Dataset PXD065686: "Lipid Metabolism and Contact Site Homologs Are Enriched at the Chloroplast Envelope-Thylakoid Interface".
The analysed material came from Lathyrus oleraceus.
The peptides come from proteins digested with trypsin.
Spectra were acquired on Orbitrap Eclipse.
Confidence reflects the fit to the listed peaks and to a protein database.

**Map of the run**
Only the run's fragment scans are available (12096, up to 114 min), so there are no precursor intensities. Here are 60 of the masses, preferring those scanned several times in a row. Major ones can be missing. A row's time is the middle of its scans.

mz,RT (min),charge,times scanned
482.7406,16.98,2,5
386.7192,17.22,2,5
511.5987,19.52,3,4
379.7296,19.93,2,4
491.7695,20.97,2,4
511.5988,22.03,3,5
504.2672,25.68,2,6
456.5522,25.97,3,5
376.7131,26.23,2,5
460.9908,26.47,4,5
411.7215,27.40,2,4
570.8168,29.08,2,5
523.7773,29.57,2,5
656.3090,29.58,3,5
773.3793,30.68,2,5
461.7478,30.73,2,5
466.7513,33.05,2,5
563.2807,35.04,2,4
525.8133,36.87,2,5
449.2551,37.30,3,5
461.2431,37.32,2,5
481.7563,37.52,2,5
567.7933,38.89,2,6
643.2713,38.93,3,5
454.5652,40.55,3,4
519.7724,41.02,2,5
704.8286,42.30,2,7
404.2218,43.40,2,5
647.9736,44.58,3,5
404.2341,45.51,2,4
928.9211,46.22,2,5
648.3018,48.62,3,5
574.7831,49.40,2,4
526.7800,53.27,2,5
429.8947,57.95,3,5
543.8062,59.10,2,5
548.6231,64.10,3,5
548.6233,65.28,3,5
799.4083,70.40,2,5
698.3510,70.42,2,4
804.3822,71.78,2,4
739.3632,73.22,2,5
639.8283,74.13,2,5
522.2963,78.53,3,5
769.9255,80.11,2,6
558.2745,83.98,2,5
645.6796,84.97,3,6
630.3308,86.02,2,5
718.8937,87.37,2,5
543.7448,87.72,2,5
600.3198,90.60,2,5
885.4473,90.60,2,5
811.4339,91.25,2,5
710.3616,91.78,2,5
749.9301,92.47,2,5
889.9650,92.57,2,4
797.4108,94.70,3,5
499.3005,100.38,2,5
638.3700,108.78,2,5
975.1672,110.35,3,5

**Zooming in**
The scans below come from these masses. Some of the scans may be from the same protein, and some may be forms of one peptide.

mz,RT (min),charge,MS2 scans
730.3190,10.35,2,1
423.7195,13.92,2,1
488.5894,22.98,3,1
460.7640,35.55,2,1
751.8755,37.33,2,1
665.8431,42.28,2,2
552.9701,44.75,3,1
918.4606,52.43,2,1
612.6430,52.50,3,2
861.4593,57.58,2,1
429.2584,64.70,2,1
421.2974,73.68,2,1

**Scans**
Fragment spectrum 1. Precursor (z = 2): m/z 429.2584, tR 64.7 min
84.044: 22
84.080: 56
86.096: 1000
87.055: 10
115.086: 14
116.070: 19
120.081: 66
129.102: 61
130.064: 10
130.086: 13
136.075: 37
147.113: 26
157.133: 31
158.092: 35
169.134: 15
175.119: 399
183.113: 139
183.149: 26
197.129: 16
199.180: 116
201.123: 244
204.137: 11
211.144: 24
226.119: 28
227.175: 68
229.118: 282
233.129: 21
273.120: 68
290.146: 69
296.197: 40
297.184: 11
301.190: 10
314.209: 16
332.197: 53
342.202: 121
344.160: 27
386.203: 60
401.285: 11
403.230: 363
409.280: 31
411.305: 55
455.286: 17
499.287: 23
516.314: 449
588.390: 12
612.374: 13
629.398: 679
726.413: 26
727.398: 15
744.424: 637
Candidate: IDLLIDR - high, 99%
Peaks accounted for: 86.096 -> immonium L/I, 158.092 -> y1-NH3, 175.119 -> y1, 199.180 -> internal LL-CO, 201.123 -> a2, 227.175 -> internal LL, 229.118 -> b2, 273.120 -> y2-NH3, 290.146 -> y2, 314.209 -> a3, 342.202 -> b3, 386.203 -> y3-NH3, 403.230 -> y3, 455.286 -> b4, 499.287 -> y4-NH3, 516.314 -> y4, 612.374 -> y5-NH3, 629.398 -> y5, 726.413 -> y6-H2O, 727.398 -> y6-NH3, 744.424 -> y6

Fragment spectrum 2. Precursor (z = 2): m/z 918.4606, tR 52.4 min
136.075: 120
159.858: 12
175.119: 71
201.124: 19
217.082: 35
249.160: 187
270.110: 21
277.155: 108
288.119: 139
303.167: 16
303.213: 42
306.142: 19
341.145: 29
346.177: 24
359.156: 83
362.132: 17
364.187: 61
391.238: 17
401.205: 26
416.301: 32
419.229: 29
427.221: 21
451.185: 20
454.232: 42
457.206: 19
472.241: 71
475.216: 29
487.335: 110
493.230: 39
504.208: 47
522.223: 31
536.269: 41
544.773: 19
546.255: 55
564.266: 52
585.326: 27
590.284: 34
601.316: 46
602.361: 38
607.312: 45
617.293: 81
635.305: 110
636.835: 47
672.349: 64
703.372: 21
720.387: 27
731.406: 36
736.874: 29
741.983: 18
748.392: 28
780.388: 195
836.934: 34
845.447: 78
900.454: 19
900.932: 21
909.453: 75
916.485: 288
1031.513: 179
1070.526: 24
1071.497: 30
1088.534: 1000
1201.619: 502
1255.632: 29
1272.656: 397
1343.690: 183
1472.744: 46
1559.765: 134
Candidate: YLSEAALGDANEDAIKR - high, 99%
Peaks accounted for: 136.075 -> immonium Y, 175.119 -> y1, 201.124 -> internal LS, 217.082 -> internal SE, 249.160 -> a2, 270.110 -> internal SEA-H2O, 277.155 -> b2, 288.119 -> internal SEA, 303.213 -> y2, 346.177 -> b3-H2O, 359.156 -> internal SEAA, 364.187 -> b3, 401.205 -> internal LSEA, 416.301 -> y3, 475.216 -> b4-H2O, 487.335 -> y4, 493.230 -> b4, 536.269 -> a5, 544.773 -> y10²⁺, 546.255 -> b5-H2O, 564.266 -> b5, 601.316 -> y11²⁺, 602.361 -> y5, 607.312 -> a6, 617.293 -> b6-H2O, 635.305 -> b6, 636.835 -> y12²⁺, 672.349 -> y13²⁺, 731.406 -> y6, 736.874 -> y14²⁺, 748.392 -> b7, 780.388 -> y15²⁺, 836.934 -> y16²⁺, 845.447 -> y7, 909.453 -> precursor-H2O²⁺, 916.485 -> y8, 1031.513 -> y9, 1070.526 -> y10-H2O, 1071.497 -> y10-NH3, 1088.534 -> y10, 1201.619 -> y11, 1255.632 -> y12-NH3, 1272.656 -> y12, 1343.690 -> y13, 1472.744 -> y14, 1559.765 -> y15

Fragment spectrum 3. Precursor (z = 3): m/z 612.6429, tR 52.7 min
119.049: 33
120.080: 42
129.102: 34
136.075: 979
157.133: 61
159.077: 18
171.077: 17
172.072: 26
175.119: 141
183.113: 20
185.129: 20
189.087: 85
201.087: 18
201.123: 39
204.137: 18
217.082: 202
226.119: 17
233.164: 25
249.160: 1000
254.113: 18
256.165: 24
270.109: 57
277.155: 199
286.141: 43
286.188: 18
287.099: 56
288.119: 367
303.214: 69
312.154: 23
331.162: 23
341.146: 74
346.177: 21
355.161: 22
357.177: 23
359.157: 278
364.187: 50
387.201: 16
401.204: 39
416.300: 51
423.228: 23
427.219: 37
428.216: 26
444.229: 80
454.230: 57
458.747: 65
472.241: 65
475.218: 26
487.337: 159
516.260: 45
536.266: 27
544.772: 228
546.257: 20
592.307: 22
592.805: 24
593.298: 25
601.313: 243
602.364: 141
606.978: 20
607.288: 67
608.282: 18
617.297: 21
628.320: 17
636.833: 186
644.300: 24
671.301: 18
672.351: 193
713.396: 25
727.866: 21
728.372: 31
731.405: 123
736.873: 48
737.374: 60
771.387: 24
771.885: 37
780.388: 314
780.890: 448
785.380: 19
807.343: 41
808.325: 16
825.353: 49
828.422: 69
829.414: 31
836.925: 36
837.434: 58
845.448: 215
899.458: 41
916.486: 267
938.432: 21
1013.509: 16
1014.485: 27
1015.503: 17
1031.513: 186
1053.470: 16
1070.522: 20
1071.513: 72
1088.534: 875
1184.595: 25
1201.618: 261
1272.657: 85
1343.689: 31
The same neutral mass as scan 2, at another charge and at about the same time. Shared peaks include that scan's y11²⁺, y12, y12²⁺, y13, y13²⁺, y14²⁺, y15²⁺ and y16²⁺.
Candidate: YLSEAALGDANEDAIKR - high, 99%
Peaks accounted for: 136.075 -> immonium Y, 157.133 -> internal AL-CO, 175.119 -> y1, 183.113 -> internal LS-H2O, 185.129 -> internal AL, 189.087 -> internal SE-CO, 201.087 -> internal EA, 201.123 -> internal LS, 217.082 -> internal SE, 249.160 -> a2, 256.165 -> internal AAL, 270.109 -> internal SEA-H2O, 277.155 -> b2, 286.141 -> internal LGD, 286.188 -> y2-NH3, 288.119 -> internal SEA, 303.214 -> y2, 346.177 -> b3-H2O, 357.177 -> internal ALGD, 359.157 -> internal SEAA, 364.187 -> b3, 401.204 -> internal LSEA, 416.300 -> y3, 423.228 -> y7²⁺, 458.747 -> y8²⁺, 475.218 -> b4-H2O, 487.337 -> y4, 516.260 -> y9²⁺, 544.772 -> y10²⁺, 546.257 -> b5-H2O, 592.307 -> y11-H2O²⁺, 592.805 -> y11-NH3²⁺, 601.313 -> y11²⁺, 602.364 -> y5, 617.297 -> b6-H2O, 628.320 -> y12-NH3²⁺, 636.833 -> y12²⁺, 672.351 -> y13²⁺, 713.396 -> y6-H2O, 727.866 -> y14-H2O²⁺, 728.372 -> y14-H2O²⁺ iso1, 731.405 -> y6, 736.873 -> y14²⁺, 737.374 -> y14²⁺ iso1, 771.387 -> y15-H2O²⁺, 771.885 -> y15-H2O²⁺ iso1, 780.388 -> y15²⁺, 780.890 -> y15²⁺ iso1, 828.422 -> y7-NH3, 836.925 -> y16²⁺, 837.434 -> y16²⁺ iso1, 845.448 -> y7, 899.458 -> y8-NH3, 916.486 -> y8, 1013.509 -> y9-H2O, 1014.485 -> y9-NH3, 1031.513 -> y9, 1070.522 -> y10-H2O, 1071.513 -> y10-NH3, 1088.534 -> y10, 1184.595 -> y11-NH3, 1201.618 -> y11, 1272.657 -> y12, 1343.689 -> y13

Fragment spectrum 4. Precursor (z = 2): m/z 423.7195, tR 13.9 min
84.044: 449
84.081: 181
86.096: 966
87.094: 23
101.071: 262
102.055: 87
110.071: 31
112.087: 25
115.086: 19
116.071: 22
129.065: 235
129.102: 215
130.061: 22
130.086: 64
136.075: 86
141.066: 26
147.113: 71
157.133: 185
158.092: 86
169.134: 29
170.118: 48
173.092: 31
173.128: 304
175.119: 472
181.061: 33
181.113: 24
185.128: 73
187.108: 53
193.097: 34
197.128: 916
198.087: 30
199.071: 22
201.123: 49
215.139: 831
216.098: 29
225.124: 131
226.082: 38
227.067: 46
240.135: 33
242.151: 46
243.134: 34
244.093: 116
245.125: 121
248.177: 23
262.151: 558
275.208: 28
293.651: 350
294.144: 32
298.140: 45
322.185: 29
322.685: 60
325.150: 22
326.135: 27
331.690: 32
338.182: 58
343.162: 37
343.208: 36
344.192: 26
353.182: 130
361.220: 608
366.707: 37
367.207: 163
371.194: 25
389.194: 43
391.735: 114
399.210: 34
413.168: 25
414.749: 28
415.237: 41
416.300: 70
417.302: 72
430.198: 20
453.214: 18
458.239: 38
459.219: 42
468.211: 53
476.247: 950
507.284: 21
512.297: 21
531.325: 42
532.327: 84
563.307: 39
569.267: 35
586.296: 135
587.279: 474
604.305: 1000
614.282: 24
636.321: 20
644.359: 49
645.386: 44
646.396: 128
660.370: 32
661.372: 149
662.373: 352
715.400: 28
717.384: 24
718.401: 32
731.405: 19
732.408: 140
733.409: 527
Candidate: EIQDVSR - high, 99%
Peaks accounted for: 84.044 -> immonium E-H2O, 86.096 -> immonium L/I, 101.071 -> immonium Q, 102.055 -> a1, 112.087 -> immonium R-NH3, 158.092 -> y1-NH3, 175.119 -> y1, 187.108 -> internal VS, 215.139 -> a2, 216.098 -> internal QD-CO, 225.124 -> b2-H2O, 242.151 -> internal IQ, 243.134 -> b2, 244.093 -> internal QD, 245.125 -> y2-NH3, 262.151 -> y2, 293.651 -> y5-H2O²⁺, 294.144 -> y5-NH3²⁺, 343.162 -> internal QDV, 343.208 -> y3-H2O, 344.192 -> y3-NH3, 353.182 -> b3-H2O, 361.220 -> y3, 371.194 -> b3, 458.239 -> y4-H2O, 459.219 -> y4-NH3, 468.211 -> b4-H2O, 476.247 -> y4, 586.296 -> y5-H2O, 587.279 -> y5-NH3, 604.305 -> y5, 717.384 -> y6
Probable second peptide in the scan: IAEDLKR/2 at m/z 422.75, with 185.128 -> b2, 416.300 -> y3, 531.325 -> y4, 660.370 -> y5, 731.405 -> y6

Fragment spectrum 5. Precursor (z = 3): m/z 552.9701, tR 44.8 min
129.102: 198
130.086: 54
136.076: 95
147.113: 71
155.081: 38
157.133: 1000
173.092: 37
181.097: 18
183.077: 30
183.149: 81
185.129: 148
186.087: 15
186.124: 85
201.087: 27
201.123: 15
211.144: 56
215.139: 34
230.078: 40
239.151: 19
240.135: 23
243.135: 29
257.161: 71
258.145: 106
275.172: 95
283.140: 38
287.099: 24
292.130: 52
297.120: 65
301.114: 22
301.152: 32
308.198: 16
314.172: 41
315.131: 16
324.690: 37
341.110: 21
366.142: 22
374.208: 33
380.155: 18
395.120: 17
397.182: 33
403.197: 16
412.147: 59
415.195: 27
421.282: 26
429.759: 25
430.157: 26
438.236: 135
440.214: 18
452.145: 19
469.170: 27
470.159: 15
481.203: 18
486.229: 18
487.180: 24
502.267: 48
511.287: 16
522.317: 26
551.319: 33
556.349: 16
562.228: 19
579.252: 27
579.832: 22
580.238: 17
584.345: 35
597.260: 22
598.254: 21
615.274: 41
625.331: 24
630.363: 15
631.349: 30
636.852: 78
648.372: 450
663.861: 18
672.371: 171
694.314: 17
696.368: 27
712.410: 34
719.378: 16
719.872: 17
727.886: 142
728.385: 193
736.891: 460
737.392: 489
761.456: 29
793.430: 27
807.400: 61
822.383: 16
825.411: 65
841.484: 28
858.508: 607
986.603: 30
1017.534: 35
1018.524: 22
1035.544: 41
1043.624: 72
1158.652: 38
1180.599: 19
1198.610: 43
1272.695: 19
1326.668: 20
Candidate: AIEANDGKPLPLYQK - high, 99%
Peaks accounted for: 129.102 -> y1-H2O, 130.086 -> y1-NH3, 136.076 -> immonium Y, 147.113 -> y1, 157.133 -> a2, 173.092 -> internal EA-CO, 183.077 -> internal EA-H2O, 183.149 -> internal PL-CO, 185.129 -> b2, 186.087 -> internal AN, 186.124 -> internal GK, 201.087 -> internal EA, 211.144 -> internal PL, 215.139 -> internal IE-CO, 230.078 -> internal ND, 243.135 -> internal IE, 257.161 -> y2-H2O, 258.145 -> y2-NH3, 275.172 -> y2, 287.099 -> internal NDG, 292.130 -> internal YQ, 297.120 -> internal EAN-H2O, 301.114 -> internal AND, 301.152 -> internal DGK, 308.198 -> internal PLP, 314.172 -> b3, 315.131 -> internal EAN, 324.690 -> y5²⁺, 374.208 -> internal PLY, 415.195 -> internal NDGK, 421.282 -> internal PLPL, 429.759 -> y7²⁺, 430.157 -> internal EAND, 438.236 -> y3, 440.214 -> b9-NH3²⁺, 502.267 -> internal PLYQ, 522.317 -> y9²⁺, 551.319 -> y4, 579.832 -> y10²⁺, 584.345 -> internal PLPLY, 631.349 -> y5-NH3, 636.852 -> y11²⁺, 648.372 -> y5, 663.861 -> y12-NH3²⁺, 672.371 -> y12²⁺, 727.886 -> y13-H2O²⁺, 728.385 -> y13-NH3²⁺, 736.891 -> y13²⁺, 737.392 -> y13²⁺ iso1, 761.456 -> y6, 793.430 -> y14²⁺, 841.484 -> y7-NH3, 858.508 -> y7, 986.603 -> y8, 1043.624 -> y9, 1158.652 -> y10, 1272.695 -> y11

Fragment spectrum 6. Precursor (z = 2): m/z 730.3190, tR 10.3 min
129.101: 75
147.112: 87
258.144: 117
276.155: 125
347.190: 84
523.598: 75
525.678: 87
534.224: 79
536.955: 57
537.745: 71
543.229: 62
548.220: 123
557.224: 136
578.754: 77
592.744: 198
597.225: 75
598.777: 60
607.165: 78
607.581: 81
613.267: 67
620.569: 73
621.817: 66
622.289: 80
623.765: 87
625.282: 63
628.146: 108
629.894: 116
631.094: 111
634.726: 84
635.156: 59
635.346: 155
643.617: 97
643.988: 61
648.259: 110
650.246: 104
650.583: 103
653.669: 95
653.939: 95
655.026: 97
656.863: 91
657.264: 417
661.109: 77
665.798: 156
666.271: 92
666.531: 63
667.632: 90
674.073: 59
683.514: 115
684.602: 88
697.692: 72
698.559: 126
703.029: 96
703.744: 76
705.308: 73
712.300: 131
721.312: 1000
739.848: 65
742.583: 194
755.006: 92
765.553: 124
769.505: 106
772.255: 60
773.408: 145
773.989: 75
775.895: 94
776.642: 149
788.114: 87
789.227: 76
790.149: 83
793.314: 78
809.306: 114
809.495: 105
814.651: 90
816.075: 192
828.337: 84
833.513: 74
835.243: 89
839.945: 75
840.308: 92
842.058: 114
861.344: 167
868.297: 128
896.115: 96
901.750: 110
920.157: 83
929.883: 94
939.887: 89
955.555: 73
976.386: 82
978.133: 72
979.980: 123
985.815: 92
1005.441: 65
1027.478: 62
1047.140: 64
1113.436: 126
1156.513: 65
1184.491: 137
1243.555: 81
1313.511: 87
Candidate: ESSEEEREHAEK - high, 99%
Peaks accounted for: 129.101 -> y1-H2O, 147.112 -> y1, 258.144 -> y2-H2O, 276.155 -> y2, 347.190 -> y3, 548.220 -> b9-H2O²⁺, 557.224 -> b9²⁺, 578.754 -> y9²⁺, 592.744 -> b10²⁺, 613.267 -> y10-H2O²⁺, 622.289 -> y10²⁺, 648.259 -> b11-H2O²⁺, 657.264 -> b11²⁺, 665.798 -> y11²⁺, 721.312 -> precursor-H2O²⁺, 976.386 -> b8, 1027.478 -> y8, 1113.436 -> b9, 1156.513 -> y9, 1184.491 -> b10, 1243.555 -> y10, 1313.511 -> b11

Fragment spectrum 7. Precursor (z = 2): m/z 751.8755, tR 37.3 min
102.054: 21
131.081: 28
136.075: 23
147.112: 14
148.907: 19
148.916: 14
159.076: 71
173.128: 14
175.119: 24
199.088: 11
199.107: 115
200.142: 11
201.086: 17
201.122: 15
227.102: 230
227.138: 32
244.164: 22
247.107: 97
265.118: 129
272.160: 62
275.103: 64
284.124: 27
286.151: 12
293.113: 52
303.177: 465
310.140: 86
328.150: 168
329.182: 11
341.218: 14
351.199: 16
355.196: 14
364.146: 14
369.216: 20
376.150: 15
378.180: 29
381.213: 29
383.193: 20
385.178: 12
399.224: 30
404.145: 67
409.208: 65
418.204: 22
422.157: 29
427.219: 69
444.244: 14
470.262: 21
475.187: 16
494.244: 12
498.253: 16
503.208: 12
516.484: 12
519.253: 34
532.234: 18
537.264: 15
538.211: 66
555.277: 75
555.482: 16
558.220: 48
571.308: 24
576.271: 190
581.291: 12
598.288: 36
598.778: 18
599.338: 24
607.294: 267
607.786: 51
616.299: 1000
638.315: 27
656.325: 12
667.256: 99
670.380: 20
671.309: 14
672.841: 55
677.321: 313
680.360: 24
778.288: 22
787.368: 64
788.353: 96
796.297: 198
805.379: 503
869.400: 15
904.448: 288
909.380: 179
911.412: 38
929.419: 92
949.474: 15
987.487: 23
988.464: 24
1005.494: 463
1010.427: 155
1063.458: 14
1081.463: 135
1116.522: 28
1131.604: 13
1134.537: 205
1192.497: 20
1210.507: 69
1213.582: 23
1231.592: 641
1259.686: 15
Candidate: TGLPETVQTGTDQR - high, 99%
Peaks accounted for: 102.054 -> immonium E, 131.081 -> a2, 159.076 -> b2, 173.128 -> internal TV-CO, 175.119 -> y1, 199.107 -> internal PE-CO, 201.122 -> internal TV, 227.102 -> internal PE, 244.164 -> a3, 272.160 -> b3, 286.151 -> y2-NH3, 303.177 -> y2, 310.140 -> internal PET-H2O, 328.150 -> internal PET, 329.182 -> internal TVQ, 341.218 -> a4, 351.199 -> b4-H2O, 369.216 -> b4, 418.204 -> y3, 427.219 -> internal PETV, 470.262 -> a5, 494.244 -> y9-H2O²⁺, 498.253 -> b5, 519.253 -> y4, 555.277 -> internal PETVQ, 576.271 -> y5, 581.291 -> b6-H2O, 607.294 -> y11-H2O²⁺, 607.786 -> y11-NH3²⁺, 616.299 -> y11²⁺, 656.325 -> internal PETVQT, 672.841 -> y12²⁺, 677.321 -> y6, 680.360 -> b7-H2O, 787.368 -> y7-H2O, 788.353 -> y7-NH3, 805.379 -> y7, 904.448 -> y8, 987.487 -> y9-H2O, 988.464 -> y9-NH3, 1005.494 -> y9, 1116.522 -> y10-H2O, 1134.537 -> y10, 1213.582 -> y11-H2O, 1231.592 -> y11
Probable second peptide in the scan: EYEATLEEC(cam)C(cam)AK/2 at m/z 751.81, with 147.112 -> y1, 293.113 -> b2, 378.180 -> y3, 422.157 -> b3, 538.211 -> y4, 667.256 -> y5, 796.297 -> y6, 909.380 -> y7, 1010.427 -> y8, 1081.463 -> y9, 1210.507 -> y10

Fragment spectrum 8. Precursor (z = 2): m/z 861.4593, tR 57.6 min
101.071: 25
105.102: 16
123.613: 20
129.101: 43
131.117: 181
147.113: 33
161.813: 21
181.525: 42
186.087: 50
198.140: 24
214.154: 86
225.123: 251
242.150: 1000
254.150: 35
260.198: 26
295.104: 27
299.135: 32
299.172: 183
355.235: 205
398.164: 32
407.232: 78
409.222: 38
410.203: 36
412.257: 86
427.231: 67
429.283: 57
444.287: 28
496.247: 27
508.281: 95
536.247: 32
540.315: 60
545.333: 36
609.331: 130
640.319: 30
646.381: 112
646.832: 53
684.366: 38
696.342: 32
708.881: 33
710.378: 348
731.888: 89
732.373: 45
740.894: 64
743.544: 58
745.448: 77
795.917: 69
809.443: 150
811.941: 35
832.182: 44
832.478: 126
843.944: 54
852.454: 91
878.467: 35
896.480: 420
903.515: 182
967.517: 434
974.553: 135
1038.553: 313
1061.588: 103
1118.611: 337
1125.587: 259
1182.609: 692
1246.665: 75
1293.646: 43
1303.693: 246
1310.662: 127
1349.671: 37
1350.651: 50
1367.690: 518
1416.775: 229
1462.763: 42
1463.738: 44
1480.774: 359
Candidate: IQLGQGSAASVTTTM(ox)LK - high, 99%
Peaks accounted for: 101.071 -> immonium Q, 129.101 -> y1-H2O, 147.113 -> y1, 186.087 -> internal GQ, 214.154 -> a2, 225.123 -> b2-NH3, 242.150 -> b2, 260.198 -> y2, 299.172 -> internal QLG, 355.235 -> b3, 407.232 -> y3, 412.257 -> b4, 427.231 -> internal QLGQ, 444.287 -> y4-CH4SO, 508.281 -> y4, 540.315 -> b5, 545.333 -> y5-CH4SO, 609.331 -> y5, 646.381 -> y6-CH4SO, 646.832 -> y13-H2O²⁺, 684.366 -> b7, 710.378 -> y6, 731.888 -> y15-H2O²⁺, 732.373 -> y15-NH3²⁺, 740.894 -> y15²⁺, 745.448 -> y7-CH4SO, 795.917 -> y16-H2O²⁺, 809.443 -> y7, 832.478 -> y8-CH4SO, 852.454 -> precursor-H2O²⁺, 878.467 -> y8-H2O, 896.480 -> y8, 903.515 -> y9-CH4SO, 967.517 -> y9, 974.553 -> y10-CH4SO, 1038.553 -> y10, 1061.588 -> y11-CH4SO, 1118.611 -> y12-CH4SO, 1125.587 -> y11, 1182.609 -> y12, 1246.665 -> y13-CH4SO, 1293.646 -> y13-NH3, 1303.693 -> y14-CH4SO, 1310.662 -> y13, 1349.671 -> y14-H2O, 1350.651 -> y14-NH3, 1367.690 -> y14, 1416.775 -> y15-CH4SO, 1462.763 -> y15-H2O, 1463.738 -> y15-NH3, 1480.774 -> y15

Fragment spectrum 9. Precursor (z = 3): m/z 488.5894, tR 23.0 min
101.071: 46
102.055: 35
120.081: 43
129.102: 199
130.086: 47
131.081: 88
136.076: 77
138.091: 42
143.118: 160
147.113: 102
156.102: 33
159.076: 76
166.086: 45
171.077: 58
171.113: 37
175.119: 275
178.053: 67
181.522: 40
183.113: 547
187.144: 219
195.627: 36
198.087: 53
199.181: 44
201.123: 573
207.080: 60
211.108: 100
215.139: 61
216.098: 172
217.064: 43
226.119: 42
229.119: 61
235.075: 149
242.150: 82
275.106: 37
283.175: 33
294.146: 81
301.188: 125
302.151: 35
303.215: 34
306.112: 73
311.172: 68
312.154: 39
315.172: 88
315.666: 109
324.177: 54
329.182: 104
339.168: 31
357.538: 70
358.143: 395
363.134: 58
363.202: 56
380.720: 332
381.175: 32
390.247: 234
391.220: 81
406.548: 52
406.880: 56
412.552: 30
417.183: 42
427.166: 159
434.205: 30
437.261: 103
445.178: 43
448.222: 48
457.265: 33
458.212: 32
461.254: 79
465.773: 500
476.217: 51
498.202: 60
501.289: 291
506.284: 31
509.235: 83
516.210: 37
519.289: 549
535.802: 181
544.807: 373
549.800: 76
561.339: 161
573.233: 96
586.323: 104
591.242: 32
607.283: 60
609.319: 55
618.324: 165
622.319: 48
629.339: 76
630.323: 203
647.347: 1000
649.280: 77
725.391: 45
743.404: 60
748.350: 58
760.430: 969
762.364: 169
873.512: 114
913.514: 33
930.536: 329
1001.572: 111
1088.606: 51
Candidate: EVM(ox)SAGIIQESKR - high, 99%
Peaks accounted for: 101.071 -> immonium Q, 102.055 -> a1, 131.081 -> internal SA-CO, 143.118 -> internal GI-CO, 159.076 -> internal SA, 171.113 -> internal GI, 175.119 -> y1, 195.627 -> y3²⁺, 198.087 -> internal SAG-H2O, 201.123 -> a2, 207.080 -> internal M(ox)S-CO, 211.108 -> b2-H2O, 216.098 -> internal SAG, 217.064 -> internal M(ox)S-H2O, 229.119 -> b2, 235.075 -> internal M(ox)S, 242.150 -> internal IQ, 303.215 -> y2, 306.112 -> internal M(ox)SA, 312.154 -> b3-CH4SO, 315.172 -> y5-H2O²⁺, 315.666 -> y5-NH3²⁺, 324.177 -> y5²⁺, 329.182 -> internal SAGI, 358.143 -> b3-H2O, 363.134 -> internal M(ox)SAG, 380.720 -> y6²⁺, 390.247 -> y3, 412.552 -> y11³⁺, 437.261 -> y7²⁺, 445.178 -> b4-H2O, 465.773 -> y8²⁺, 501.289 -> y9²⁺, 516.210 -> b5-H2O, 519.289 -> y4, 535.802 -> y10-H2O²⁺, 544.807 -> y10²⁺, 573.233 -> b6-H2O, 586.323 -> y11-CH4SO²⁺, 591.242 -> b6, 609.319 -> y11-H2O²⁺, 618.324 -> y11²⁺, 629.339 -> y5-H2O, 630.323 -> y5-NH3, 647.347 -> y5, 743.404 -> y6-NH3, 760.430 -> y6, 873.512 -> y7, 913.514 -> y8-NH3, 930.536 -> y8, 1001.572 -> y9, 1088.606 -> y10

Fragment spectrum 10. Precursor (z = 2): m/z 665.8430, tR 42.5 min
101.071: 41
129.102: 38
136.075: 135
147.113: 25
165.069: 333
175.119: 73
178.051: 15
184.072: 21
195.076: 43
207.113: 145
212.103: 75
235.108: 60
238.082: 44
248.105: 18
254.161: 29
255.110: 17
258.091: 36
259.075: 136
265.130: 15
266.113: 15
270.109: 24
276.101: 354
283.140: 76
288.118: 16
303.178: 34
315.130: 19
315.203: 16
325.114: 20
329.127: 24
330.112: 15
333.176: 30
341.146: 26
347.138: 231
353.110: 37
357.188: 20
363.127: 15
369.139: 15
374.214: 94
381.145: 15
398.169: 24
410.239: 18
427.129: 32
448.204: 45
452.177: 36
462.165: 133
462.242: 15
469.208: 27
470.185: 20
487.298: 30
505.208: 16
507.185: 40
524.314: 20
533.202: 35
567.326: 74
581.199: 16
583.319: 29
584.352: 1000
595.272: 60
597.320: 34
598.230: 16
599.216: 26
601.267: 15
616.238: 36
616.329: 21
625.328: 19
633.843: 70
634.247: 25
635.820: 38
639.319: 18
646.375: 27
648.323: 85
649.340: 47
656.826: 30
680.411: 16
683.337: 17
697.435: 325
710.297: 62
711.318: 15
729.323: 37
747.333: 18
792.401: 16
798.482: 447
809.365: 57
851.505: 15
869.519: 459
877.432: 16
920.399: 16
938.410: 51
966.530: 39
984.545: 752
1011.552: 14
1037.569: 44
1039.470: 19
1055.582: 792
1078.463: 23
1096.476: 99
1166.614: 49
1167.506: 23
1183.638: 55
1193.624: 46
Candidate: M(ox)QADATLPIAQR - high, 99%
Peaks accounted for: 101.071 -> immonium Q, 175.119 -> y1, 212.103 -> b2-CH4SO, 248.105 -> a2, 258.091 -> b2-H2O, 259.075 -> b2-NH3, 270.109 -> internal DAT-H2O, 276.101 -> b2, 283.140 -> b3-CH4SO, 288.118 -> internal DAT, 303.178 -> y2, 315.130 -> internal QAD, 329.127 -> b3-H2O, 330.112 -> b3-NH3, 347.138 -> b3, 357.188 -> y3-NH3, 374.214 -> y3, 398.169 -> b4-CH4SO, 410.239 -> internal PIAQ, 462.165 -> b4, 487.298 -> y4, 505.208 -> a5, 533.202 -> b5, 567.326 -> y5-NH3, 583.319 -> y11-H2O²⁺, 584.352 -> y5, 616.238 -> b6-H2O, 633.843 -> precursor-CH4SO²⁺, 634.247 -> b6, 680.411 -> y6-NH3, 683.337 -> b7-CH4SO, 697.435 -> y6, 729.323 -> b7-H2O, 747.333 -> b7, 798.482 -> y7, 851.505 -> y8-H2O, 869.519 -> y8, 966.530 -> y9-H2O, 984.545 -> y9, 1037.569 -> y10-H2O, 1055.582 -> y10, 1166.614 -> y11-NH3, 1183.638 -> y11

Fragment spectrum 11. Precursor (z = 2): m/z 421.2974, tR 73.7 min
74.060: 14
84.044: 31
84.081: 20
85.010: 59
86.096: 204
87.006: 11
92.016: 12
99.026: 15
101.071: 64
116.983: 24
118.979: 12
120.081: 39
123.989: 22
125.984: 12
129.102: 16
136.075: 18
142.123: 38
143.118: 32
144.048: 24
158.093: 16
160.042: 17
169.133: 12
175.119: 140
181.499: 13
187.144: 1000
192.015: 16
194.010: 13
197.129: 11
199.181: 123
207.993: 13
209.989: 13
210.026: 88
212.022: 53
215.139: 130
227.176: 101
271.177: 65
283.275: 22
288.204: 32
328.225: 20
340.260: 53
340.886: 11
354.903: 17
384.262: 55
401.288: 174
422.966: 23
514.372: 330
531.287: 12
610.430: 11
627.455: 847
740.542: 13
Candidate: TIIILIR - high, 99%
Peaks accounted for: 74.060 -> a1, 86.096 -> immonium L/I, 158.093 -> y1-NH3, 175.119 -> y1, 187.144 -> a2, 197.129 -> b2-H2O, 199.181 -> internal II-CO, 215.139 -> b2, 227.176 -> internal II, 271.177 -> y2-NH3, 288.204 -> y2, 328.225 -> b3, 340.260 -> internal III, 384.262 -> y3-NH3, 401.288 -> y3, 514.372 -> y4, 610.430 -> y5-NH3, 627.455 -> y5, 740.542 -> y6

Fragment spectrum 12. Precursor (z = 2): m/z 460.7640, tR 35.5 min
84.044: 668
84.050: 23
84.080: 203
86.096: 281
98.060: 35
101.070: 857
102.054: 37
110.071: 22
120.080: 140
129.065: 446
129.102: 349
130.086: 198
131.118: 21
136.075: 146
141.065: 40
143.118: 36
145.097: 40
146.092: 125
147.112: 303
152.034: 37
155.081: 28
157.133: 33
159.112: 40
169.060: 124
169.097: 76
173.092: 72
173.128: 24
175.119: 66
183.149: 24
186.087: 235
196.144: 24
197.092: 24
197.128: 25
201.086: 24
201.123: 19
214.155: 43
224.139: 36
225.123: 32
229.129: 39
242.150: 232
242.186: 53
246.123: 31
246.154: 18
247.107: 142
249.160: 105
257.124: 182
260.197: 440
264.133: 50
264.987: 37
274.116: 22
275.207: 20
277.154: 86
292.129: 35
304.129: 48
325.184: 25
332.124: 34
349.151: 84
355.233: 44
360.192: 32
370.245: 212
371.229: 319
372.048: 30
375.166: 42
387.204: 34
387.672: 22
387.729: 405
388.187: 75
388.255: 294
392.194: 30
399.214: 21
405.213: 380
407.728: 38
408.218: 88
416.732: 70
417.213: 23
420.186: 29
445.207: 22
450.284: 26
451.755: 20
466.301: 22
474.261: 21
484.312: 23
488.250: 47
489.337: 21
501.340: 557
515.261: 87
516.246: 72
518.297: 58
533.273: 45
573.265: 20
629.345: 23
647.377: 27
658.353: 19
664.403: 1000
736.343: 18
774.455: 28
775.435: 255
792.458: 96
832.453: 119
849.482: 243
Candidate: AGQYLQLK - high, 99%
Peaks accounted for: 84.044 -> immonium Q-NH3, 84.080 -> immonium K-NH3, 86.096 -> immonium L/I, 101.070 -> a2, 129.065 -> b2, 129.102 -> y1-H2O, 130.086 -> y1-NH3, 136.075 -> immonium Y, 147.112 -> y1, 186.087 -> internal GQ, 214.155 -> internal LQ-CO, 229.129 -> a3, 242.150 -> internal LQ, 242.186 -> y2-H2O, 249.160 -> internal YL-CO, 257.124 -> b3, 260.197 -> y2, 264.133 -> internal QY-CO, 277.154 -> internal YL, 292.129 -> internal QY, 349.151 -> internal GQY, 355.233 -> internal LQL, 370.245 -> y3-H2O, 371.229 -> y3-NH3, 388.255 -> y3, 392.194 -> a4, 405.213 -> internal QYL, 416.732 -> y7-NH3²⁺, 420.186 -> b4, 451.755 -> precursor-H2O²⁺, 484.312 -> y4-NH3, 501.340 -> y4, 515.261 -> b5-H2O, 516.246 -> b5-NH3, 518.297 -> internal YLQL, 533.273 -> b5, 647.377 -> y5-NH3, 664.403 -> y5, 775.435 -> y6-NH3, 792.458 -> y6, 832.453 -> y7-NH3, 849.482 -> y7

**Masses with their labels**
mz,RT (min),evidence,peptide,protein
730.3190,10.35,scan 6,ESSEEEREHAEK,Ferritin (A0A9D4YB96)
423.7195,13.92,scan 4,EIQDVSR,TATB
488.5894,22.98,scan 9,EVM(ox)SAGIIQESKR,Uncharacterized protein (A0A9D5B5W8)
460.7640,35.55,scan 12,AGQYLQLK,FAD-binding FR-type domain-containing protein (A0A9D5AAH0)
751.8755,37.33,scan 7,TGLPETVQTGTDQR,accD
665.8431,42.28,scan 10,M(ox)QADATLPIAQR,Uncharacterized protein (A0A9D4ZU85)
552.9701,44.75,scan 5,AIEANDGKPLPLYQK,Uncharacterized protein (A0A9D4ZU85)
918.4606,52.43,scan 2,YLSEAALGDANEDAIKR,"Ribulose bisphosphate carboxylase/oxygenase activase, chloroplastic (A0A9D5AH20)"
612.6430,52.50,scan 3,YLSEAALGDANEDAIKR,"Ribulose bisphosphate carboxylase/oxygenase activase, chloroplastic (A0A9D5AH20)"
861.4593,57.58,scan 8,IQLGQGSAASVTTTM(ox)LK,Uncharacterized protein (A0A9D4ZU85)
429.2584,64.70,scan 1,IDLLIDR,accD
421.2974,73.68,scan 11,TIIILIR,accD

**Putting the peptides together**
- Scans 1, 7 and 11: 3 peptides of Acetyl-coenzyme A carboxylase carboxyl transferase subunit beta, chloroplastic (accD, P18823). These scans cover residues 110-116, 264-270 and 349-362 of its 590 residues.
- Scans 5, 8 and 10: 3 peptides of Uncharacterized protein (KIW84_071829, A0A9D4ZU85). These scans cover residues 46-62, 98-112 and 137-148 of its 302 residues.